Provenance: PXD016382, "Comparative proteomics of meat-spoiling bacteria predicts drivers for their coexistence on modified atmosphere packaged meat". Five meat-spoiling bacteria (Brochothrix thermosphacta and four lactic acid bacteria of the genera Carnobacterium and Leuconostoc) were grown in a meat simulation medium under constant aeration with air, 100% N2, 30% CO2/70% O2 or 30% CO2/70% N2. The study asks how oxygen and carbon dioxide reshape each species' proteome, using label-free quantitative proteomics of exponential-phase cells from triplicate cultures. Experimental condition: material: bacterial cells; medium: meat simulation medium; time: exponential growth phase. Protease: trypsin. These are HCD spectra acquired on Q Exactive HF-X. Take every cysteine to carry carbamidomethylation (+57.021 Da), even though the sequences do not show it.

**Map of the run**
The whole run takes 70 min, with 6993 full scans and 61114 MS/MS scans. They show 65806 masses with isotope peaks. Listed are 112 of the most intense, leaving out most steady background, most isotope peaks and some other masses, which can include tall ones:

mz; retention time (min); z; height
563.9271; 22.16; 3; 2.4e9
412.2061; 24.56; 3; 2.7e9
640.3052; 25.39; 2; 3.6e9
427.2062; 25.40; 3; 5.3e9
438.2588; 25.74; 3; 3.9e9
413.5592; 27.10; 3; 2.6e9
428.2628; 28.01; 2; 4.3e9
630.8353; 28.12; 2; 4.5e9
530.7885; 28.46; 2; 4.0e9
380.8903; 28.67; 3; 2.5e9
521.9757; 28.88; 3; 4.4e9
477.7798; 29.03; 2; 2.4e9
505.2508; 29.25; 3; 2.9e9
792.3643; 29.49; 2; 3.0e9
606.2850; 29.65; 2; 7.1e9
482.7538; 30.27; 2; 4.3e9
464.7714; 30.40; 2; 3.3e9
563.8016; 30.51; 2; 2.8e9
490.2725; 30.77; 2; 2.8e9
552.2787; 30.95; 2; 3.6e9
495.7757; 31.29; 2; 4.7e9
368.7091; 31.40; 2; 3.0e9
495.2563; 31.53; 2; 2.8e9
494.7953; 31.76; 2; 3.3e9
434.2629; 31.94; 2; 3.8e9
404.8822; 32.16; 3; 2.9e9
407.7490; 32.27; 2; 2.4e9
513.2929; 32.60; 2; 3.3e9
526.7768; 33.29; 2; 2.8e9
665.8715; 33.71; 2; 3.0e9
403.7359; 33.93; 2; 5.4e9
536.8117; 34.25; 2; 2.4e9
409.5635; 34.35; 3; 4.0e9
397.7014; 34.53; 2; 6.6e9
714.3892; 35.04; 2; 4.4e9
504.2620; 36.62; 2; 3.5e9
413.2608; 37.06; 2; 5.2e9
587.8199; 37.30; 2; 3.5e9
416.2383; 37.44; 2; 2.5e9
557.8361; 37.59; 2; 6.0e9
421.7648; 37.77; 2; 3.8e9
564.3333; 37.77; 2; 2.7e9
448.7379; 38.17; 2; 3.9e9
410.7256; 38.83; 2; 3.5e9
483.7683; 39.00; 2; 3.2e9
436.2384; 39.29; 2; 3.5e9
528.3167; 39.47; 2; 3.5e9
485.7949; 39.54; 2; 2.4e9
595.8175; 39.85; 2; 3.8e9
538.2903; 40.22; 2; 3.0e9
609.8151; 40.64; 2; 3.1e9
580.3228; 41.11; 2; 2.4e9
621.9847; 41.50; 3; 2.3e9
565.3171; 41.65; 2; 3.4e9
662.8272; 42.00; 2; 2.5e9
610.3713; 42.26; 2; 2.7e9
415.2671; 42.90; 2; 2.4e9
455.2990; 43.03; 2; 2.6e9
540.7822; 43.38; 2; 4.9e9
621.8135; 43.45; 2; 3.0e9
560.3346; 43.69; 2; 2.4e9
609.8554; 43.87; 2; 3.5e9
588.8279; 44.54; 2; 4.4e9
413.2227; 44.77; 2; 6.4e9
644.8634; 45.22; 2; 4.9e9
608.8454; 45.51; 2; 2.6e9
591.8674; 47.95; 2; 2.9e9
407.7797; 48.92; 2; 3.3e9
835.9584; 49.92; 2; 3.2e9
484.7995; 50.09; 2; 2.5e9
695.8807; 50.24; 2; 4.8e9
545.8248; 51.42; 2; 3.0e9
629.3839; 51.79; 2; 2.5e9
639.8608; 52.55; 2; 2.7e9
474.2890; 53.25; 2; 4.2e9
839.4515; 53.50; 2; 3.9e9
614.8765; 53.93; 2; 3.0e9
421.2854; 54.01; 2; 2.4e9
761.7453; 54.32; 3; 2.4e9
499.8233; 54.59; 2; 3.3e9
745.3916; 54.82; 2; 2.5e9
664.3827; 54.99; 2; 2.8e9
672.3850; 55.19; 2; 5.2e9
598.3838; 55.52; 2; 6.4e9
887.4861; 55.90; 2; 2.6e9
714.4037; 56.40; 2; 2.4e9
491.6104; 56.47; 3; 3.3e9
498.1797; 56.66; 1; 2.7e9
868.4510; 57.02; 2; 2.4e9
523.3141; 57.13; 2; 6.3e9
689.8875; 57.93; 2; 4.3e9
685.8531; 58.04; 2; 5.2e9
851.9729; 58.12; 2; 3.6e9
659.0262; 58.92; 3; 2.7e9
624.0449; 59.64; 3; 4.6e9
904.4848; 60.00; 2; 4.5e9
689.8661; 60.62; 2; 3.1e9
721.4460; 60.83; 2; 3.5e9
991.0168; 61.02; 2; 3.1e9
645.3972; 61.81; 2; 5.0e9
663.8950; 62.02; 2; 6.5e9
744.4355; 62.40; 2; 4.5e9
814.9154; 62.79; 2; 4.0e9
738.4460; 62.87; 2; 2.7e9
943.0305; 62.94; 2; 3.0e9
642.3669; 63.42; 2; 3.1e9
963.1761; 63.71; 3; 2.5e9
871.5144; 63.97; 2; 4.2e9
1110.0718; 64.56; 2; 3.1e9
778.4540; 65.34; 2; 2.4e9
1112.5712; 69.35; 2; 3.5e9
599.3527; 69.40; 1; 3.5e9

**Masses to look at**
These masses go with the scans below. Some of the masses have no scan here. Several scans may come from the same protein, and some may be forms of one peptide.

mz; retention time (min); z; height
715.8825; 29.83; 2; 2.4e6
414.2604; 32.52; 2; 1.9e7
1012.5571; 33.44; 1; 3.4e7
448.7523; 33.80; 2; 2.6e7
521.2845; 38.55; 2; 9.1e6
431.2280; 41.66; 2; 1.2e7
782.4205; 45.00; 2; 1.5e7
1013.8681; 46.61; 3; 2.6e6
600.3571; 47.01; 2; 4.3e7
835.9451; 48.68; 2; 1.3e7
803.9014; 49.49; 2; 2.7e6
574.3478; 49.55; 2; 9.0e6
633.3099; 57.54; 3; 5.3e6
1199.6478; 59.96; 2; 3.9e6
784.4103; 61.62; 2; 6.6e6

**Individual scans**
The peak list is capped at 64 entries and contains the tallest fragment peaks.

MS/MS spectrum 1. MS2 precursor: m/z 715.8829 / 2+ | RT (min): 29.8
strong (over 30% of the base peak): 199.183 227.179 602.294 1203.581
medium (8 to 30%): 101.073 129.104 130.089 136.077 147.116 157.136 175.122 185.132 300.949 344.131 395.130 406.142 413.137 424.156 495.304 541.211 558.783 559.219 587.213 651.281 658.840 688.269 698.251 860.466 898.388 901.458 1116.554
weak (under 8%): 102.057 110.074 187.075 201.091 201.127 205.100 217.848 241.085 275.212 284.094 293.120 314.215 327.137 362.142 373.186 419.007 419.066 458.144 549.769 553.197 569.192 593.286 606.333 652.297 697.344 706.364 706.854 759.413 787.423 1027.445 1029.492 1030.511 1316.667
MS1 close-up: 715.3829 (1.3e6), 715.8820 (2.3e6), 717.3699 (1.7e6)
Match: none found

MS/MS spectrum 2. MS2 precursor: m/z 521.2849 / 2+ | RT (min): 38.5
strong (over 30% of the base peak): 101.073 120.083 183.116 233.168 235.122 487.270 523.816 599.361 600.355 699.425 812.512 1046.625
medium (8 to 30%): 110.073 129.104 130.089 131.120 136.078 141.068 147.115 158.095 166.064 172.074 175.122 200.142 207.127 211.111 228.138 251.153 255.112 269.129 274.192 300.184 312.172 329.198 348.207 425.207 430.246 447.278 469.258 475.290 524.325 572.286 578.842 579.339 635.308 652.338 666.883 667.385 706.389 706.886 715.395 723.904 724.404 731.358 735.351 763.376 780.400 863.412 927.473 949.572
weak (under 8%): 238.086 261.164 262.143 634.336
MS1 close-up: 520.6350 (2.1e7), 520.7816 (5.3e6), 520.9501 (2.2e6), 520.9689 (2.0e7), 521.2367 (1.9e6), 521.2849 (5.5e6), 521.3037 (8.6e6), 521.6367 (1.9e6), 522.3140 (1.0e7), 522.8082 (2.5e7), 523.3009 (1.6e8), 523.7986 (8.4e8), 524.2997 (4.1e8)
Match: no peptide assigned

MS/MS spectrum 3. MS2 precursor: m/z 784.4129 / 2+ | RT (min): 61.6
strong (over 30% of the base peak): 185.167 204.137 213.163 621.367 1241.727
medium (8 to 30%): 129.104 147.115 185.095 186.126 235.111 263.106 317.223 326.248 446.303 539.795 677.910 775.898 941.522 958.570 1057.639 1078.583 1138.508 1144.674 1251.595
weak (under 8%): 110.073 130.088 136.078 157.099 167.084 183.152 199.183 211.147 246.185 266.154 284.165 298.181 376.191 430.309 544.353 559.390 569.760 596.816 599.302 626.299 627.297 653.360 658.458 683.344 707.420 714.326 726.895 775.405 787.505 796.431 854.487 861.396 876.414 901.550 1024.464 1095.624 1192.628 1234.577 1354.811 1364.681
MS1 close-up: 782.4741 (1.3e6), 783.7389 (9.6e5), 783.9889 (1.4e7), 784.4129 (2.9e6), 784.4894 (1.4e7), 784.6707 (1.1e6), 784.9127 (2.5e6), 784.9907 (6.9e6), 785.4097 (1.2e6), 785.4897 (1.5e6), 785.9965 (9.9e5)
Match: none found

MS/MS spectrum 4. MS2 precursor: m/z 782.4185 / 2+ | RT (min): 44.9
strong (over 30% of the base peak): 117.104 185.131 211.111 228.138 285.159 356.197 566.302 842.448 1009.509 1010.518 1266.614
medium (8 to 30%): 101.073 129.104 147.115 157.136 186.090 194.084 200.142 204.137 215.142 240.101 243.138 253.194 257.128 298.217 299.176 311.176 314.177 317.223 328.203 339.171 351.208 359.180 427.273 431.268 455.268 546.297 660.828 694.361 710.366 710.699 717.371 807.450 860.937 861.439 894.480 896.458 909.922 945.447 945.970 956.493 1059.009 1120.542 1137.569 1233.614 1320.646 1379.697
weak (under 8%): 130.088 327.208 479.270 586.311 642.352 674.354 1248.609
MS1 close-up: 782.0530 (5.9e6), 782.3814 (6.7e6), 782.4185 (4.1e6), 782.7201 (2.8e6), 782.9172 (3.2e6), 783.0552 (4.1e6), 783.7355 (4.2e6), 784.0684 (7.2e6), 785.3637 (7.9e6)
Match: IAIEQDSLQSQFGK (confidence 0.99)
From: Dihydrofolate synthase/folylpolyglutamate synthase (CKN69_11890, A0A7Z8CY65)
Ion assignments: [(147.115, "y1"), (204.137, "y2"), (351.208, "y3"), (479.270, "y4"), (566.302, "y5"), (694.361, "y6"), (807.450, "y7"), (894.480, "y8"), (1009.509, "y9"), (1137.569, "y10"), (1266.614, "y11"), (1379.697, "y12"), (185.131, "b2"), (298.217, "b3"), (129.104, "y1-H2O"), (130.088, "y1-NH3"), (1120.542, "y10-NH3"), (1248.609, "y11-H2O"), (157.136, "a2"), (314.177, "AIE internal"), (101.073, "immonium Q"), (1010.518, "y9 iso1")]

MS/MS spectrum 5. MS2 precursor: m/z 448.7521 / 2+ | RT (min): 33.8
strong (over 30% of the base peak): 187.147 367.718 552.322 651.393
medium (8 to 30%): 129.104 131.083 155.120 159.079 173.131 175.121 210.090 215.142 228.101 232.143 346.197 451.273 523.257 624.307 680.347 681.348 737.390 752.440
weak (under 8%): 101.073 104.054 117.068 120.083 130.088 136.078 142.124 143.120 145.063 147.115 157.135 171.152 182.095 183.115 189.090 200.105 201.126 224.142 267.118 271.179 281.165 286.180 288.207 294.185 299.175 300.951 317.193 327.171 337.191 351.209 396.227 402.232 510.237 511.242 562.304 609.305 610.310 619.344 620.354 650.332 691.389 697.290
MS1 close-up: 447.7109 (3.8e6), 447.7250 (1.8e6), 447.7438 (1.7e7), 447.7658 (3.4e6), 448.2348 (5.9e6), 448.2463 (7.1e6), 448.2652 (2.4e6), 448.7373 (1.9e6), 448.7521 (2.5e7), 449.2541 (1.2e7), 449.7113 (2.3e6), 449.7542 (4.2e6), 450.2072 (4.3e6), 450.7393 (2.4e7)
Match: GSTVTYLR (confidence 0.99)
From: Dihydrofolate synthase/folylpolyglutamate synthase (CKN69_11890, A0A7Z8CY65)
Ion assignments: [(175.121, "y1"), (288.207, "y2"), (451.273, "y3"), (552.322, "y4"), (651.393, "y5"), (752.440, "y6"), (145.063, "b2"), (271.179, "y2-NH3"), (317.193, "y5-H2O^2"), (367.718, "y6-H2O^2"), (228.101, "b3-H2O"), (327.171, "b4-H2O"), (117.068, "a2"), (136.078, "immonium Y")]

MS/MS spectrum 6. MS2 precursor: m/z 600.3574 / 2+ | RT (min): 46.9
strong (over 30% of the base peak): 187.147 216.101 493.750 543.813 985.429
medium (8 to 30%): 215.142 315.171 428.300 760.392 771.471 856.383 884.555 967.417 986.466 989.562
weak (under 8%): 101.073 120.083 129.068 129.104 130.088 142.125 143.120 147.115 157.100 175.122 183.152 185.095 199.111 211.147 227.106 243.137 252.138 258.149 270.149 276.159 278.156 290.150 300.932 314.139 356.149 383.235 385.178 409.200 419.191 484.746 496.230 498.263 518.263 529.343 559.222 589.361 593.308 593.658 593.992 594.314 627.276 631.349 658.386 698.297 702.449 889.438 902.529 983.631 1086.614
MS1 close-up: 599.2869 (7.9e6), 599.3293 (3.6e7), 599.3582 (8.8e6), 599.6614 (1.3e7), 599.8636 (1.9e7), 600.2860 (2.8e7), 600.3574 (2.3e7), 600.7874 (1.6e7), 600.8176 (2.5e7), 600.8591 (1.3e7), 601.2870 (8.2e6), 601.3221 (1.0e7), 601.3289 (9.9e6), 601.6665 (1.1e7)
Match: IPSEALTVIEK (confidence 0.99)
From: a variant or close relative of Dihydrofolate synthase/folylpolyglutamate synthase (CKN69_11890, A0A7Z8CY65)
Ion assignments: [(147.115, "y1"), (276.159, "y2"), (589.361, "y5"), (702.449, "y6"), (902.529, "y8"), (989.562, "y9"), (1086.614, "y10"), (543.813, "y10^2"), (211.147, "b2"), (498.263, "b5"), (129.104, "y1-H2O"), (130.088, "y1-NH3"), (258.149, "y2-H2O"), (183.152, "a2")]
Probable second peptide in the scan: LTPEELVEDR (2+), giving y1 175.122, b2 215.142, y2 290.150, y3 419.191, y4 518.263, y5 631.349, y6 760.392, y7 889.438

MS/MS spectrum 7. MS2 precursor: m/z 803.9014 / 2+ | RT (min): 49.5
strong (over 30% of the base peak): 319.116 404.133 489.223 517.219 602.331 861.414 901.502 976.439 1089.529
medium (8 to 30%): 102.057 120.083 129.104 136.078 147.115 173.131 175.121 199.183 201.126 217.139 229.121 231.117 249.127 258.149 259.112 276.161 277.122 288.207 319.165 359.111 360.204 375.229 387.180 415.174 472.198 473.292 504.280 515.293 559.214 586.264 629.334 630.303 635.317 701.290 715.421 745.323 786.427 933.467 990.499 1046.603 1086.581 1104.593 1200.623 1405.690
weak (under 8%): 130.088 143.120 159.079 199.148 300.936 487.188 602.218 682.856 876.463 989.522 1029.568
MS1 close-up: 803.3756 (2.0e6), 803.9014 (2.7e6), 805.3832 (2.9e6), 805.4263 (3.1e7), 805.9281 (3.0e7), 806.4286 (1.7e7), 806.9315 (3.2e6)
Match: EFENGQWIEINAR isolated at M+1 (confidence 0.99)
From: Glycoside hydrolase family 73 protein (MX635_03560, A0AAW8RAV2)
Ion assignments: [(175.121, "y1"), (360.204, "y3"), (473.292, "y4"), (602.331, "y5"), (715.421, "y6"), (901.502, "y7"), (1029.568, "y8"), (515.293, "y8^2"), (1086.581, "y9"), (1200.623, "y10"), (277.122, "b2"), (259.112, "b2-H2O"), (559.214, "b5-H2O"), (102.057, "a1"), (249.127, "a2"), (120.083, "immonium F")]

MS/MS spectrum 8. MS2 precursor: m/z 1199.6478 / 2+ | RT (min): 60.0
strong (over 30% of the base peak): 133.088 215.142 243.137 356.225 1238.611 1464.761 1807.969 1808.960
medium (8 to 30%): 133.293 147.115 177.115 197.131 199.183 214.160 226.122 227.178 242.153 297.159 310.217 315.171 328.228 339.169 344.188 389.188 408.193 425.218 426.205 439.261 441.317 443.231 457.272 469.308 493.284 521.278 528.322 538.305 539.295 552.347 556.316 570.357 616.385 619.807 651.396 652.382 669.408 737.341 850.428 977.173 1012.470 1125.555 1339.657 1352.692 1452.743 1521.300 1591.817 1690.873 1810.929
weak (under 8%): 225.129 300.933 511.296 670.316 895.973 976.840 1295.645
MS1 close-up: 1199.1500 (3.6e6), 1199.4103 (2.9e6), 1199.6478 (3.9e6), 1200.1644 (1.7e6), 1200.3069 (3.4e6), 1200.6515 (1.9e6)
Match: unidentified

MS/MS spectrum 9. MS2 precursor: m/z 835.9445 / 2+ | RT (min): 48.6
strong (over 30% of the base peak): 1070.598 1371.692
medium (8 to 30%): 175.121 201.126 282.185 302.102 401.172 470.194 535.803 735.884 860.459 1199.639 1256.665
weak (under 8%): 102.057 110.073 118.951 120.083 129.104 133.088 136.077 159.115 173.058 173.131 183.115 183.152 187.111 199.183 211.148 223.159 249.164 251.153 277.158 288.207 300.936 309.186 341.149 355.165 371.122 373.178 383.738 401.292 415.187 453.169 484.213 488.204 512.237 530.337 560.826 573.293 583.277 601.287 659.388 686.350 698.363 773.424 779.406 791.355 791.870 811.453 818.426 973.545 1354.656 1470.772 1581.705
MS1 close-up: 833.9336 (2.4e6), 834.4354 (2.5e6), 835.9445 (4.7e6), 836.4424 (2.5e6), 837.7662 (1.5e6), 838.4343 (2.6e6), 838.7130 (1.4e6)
Match: ISVN(+0.98)GEPISNEEILR (confidence 0.99)
From: Dihydrofolate synthase/folylpolyglutamate synthase (CKN69_11890, A0A7Z8CY65)
Ion assignments: [(175.121, "y1"), (288.207, "y2"), (401.292, "y3"), (530.337, "y4"), (773.424, "y6"), (860.459, "y7"), (973.545, "y8"), (1070.598, "y9"), (535.803, "y9^2"), (1199.639, "y10"), (1256.665, "y11"), (1371.692, "y12"), (686.350, "y12^2"), (1470.772, "y13"), (735.884, "y13^2"), (779.406, "y14^2"), (201.126, "b2"), (601.287, "b6"), (1354.656, "y12-NH3"), (183.115, "b2-H2O"), (282.185, "b3-H2O"), (583.277, "b6-H2O"), (173.131, "a2"), (573.293, "a6"), (159.115, "SV-CO internal"), (173.058, "N(+0.98)G internal"), (183.152, "PI-CO internal"), (187.111, "SV internal"), (211.148, "PI internal"), (302.102, "N(+0.98)GE internal"), (401.172, "VN(+0.98)GE internal"), (102.057, "immonium E")]

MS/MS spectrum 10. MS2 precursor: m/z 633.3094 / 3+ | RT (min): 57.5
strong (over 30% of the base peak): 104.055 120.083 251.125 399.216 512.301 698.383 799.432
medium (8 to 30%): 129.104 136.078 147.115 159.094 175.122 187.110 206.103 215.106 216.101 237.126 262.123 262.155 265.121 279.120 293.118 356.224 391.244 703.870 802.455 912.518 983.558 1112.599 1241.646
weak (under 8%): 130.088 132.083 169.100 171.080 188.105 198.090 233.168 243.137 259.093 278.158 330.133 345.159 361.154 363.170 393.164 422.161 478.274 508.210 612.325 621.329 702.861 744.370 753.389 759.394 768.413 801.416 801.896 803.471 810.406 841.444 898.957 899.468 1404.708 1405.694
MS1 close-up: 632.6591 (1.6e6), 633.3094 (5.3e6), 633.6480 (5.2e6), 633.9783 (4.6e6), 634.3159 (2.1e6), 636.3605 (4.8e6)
Match: MFNTYEEALTWIHSR (confidence 0.99)
From: Dihydrofolate synthase/folylpolyglutamate synthase (CKN69_11890, A0A7Z8CY65)
Ion assignments: [(175.122, "y1"), (262.155, "y2"), (399.216, "y3"), (512.301, "y4"), (698.383, "y5"), (799.432, "y6"), (912.518, "y7"), (983.558, "y8"), (1112.599, "y9"), (1241.646, "y10"), (621.329, "y10^2"), (1404.708, "y11"), (702.861, "y11^2"), (753.389, "y12^2"), (810.406, "y13^2"), (279.120, "b2"), (393.164, "b3"), (612.325, "y10-H2O^2"), (801.896, "y13-NH3^2"), (251.125, "a2"), (188.105, "NT-CO internal"), (198.090, "NT-H2O internal"), (216.101, "NT internal"), (237.126, "TY-CO internal"), (262.123, "FN internal"), (265.121, "TY internal"), (293.118, "YE internal"), (330.133, "EEA internal"), (345.159, "FNT-H2O internal"), (363.170, "FNT internal"), (422.161, "YEE internal"), (508.210, "NTYE internal"), (104.055, "immonium M"), (120.083, "immonium F"), (136.078, "immonium Y"), (159.094, "immonium W")]

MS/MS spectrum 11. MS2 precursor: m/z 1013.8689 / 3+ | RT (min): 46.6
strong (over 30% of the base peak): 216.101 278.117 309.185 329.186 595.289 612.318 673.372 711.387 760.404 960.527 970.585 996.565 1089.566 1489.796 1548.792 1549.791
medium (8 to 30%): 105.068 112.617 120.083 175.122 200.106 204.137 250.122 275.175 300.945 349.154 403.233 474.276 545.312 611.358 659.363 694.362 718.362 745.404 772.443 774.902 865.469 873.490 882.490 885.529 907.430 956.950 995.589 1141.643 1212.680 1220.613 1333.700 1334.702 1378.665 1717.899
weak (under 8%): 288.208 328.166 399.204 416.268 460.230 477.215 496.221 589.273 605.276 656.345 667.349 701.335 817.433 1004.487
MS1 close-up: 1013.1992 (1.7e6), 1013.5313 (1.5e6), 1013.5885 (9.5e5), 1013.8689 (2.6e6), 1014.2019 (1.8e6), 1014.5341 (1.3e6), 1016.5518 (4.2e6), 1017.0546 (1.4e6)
Match: no reliable match

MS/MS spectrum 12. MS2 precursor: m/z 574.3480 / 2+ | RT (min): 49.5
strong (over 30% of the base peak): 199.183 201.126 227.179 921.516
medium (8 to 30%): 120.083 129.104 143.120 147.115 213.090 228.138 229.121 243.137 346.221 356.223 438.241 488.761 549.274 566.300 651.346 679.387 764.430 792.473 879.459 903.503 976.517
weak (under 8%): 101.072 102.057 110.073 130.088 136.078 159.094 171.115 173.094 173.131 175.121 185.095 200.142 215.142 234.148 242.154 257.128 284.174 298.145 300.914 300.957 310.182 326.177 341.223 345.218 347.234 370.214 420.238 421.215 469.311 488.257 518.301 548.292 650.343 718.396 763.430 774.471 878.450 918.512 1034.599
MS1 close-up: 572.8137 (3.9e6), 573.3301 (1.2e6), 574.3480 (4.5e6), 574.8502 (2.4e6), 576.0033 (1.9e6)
Match: LIELIQQYK (confidence 0.99)
From: Glycoside hydrolase family 73 protein (MX635_03560, A0AAW8RAV2)
Ion assignments: [(147.115, "y1"), (310.182, "y2"), (438.241, "y3"), (566.300, "y4"), (679.387, "y5"), (792.473, "y6"), (921.516, "y7"), (1034.599, "y8"), (227.179, "b2"), (356.223, "b3"), (469.311, "b4"), (129.104, "y1-H2O"), (130.088, "y1-NH3"), (421.215, "y3-NH3"), (548.292, "y4-H2O"), (549.274, "y4-NH3"), (903.503, "y7-H2O"), (199.183, "a2"), (215.142, "IE-CO internal"), (242.154, "IQ internal"), (243.137, "IE internal"), (257.128, "QQ internal"), (370.214, "IQQ internal"), (101.072, "immonium Q"), (102.057, "immonium E"), (136.078, "immonium Y")]

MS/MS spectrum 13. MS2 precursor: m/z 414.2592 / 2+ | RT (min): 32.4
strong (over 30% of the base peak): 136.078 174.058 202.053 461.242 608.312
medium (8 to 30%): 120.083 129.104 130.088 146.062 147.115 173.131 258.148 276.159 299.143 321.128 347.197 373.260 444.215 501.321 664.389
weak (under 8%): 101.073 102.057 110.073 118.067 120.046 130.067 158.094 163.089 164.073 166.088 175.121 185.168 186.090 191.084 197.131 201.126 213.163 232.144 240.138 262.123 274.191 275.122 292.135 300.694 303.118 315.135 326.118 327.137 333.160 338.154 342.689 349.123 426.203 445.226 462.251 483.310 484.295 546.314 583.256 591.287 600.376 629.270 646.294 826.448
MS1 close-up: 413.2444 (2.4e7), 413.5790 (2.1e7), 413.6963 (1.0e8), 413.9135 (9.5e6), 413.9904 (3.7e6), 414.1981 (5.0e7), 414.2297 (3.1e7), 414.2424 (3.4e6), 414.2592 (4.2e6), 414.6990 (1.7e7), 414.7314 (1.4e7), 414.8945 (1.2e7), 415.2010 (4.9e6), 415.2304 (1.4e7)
Match: none found

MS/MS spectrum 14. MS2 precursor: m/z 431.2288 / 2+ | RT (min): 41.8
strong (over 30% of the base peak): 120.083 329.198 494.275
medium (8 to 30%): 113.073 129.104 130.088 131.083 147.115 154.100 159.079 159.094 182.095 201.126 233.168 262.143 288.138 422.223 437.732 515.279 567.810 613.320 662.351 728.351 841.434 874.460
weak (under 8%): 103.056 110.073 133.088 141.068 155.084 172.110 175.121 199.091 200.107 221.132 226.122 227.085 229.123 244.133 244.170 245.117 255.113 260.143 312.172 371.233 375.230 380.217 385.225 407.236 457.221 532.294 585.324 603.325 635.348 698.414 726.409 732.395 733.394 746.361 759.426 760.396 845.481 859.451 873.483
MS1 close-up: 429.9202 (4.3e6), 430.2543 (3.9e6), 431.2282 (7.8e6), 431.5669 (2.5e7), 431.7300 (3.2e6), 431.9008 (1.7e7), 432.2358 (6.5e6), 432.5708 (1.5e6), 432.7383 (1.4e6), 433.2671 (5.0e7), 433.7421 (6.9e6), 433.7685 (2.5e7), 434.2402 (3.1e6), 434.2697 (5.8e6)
Match: QAFWPGR (confidence 0.95)
From: Dihydrofolate synthase/folylpolyglutamate synthase (CKN69_11890, A0A7Z8CY65)
Ion assignments: [(175.121, "y1"), (329.198, "y3"), (515.279, "y4"), (662.351, "y5"), (733.394, "y6"), (200.107, "b2"), (312.172, "y3-NH3"), (182.095, "b2-H2O"), (172.110, "a2"), (422.223, "p-H2O^2"), (120.083, "immonium F"), (159.094, "immonium W")]
Probable second peptide in the scan: GTFLDRPMIDK (3+), giving y1 147.115, b2 159.079, y2 262.143, y3 375.230, y5 603.325, y6 759.426, y7 874.460

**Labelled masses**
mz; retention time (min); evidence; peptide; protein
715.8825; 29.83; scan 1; unknown; -
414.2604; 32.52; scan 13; unknown; -
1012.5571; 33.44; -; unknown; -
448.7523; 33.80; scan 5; GSTVTYLR; Dihydrofolate synthase/folylpolyglutamate synthase (A0A7Z8CY65)
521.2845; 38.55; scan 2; unknown; -
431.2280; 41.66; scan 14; QAFWPGR; Dihydrofolate synthase/folylpolyglutamate synthase (A0A7Z8CY65)
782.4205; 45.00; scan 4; IAIEQDSLQSQFGK; Dihydrofolate synthase/folylpolyglutamate synthase (A0A7Z8CY65)
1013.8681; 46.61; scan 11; unknown; -
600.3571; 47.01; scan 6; IPSEALTVIEK; a variant or close relative of Dihydrofolate synthase/folylpolyglutamate synthase (A0A7Z8CY65)
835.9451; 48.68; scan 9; ISVN(+0.98)GEPISNEEILR; Dihydrofolate synthase/folylpolyglutamate synthase (A0A7Z8CY65)
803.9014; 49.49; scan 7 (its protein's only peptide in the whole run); EFENGQWIEINAR isolated at M+1; Glycoside hydrolase family 73 protein (A0AAW8RAV2) (rests on one peptide)
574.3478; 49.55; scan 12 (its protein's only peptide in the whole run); LIELIQQYK; Glycoside hydrolase family 73 protein (A0AAW8RAV2) (rests on one peptide)
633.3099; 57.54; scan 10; MFNTYEEALTWIHSR; Dihydrofolate synthase/folylpolyglutamate synthase (A0A7Z8CY65)
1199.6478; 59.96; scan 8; unknown; -
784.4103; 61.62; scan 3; unknown; -

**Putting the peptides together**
- Scans 4, 5, 6, 9, 10 and 14: 6 peptides of Dihydrofolate synthase/folylpolyglutamate synthase (CKN69_11890, A0A7Z8CY65) or of its close relatives.
- Scans 7 and 12: 2 peptides of Glycoside hydrolase family 73 protein (MX635_03560, A0AAW8RAV2). These scans cover residues 122-134 and 194-202 of its 211 residues.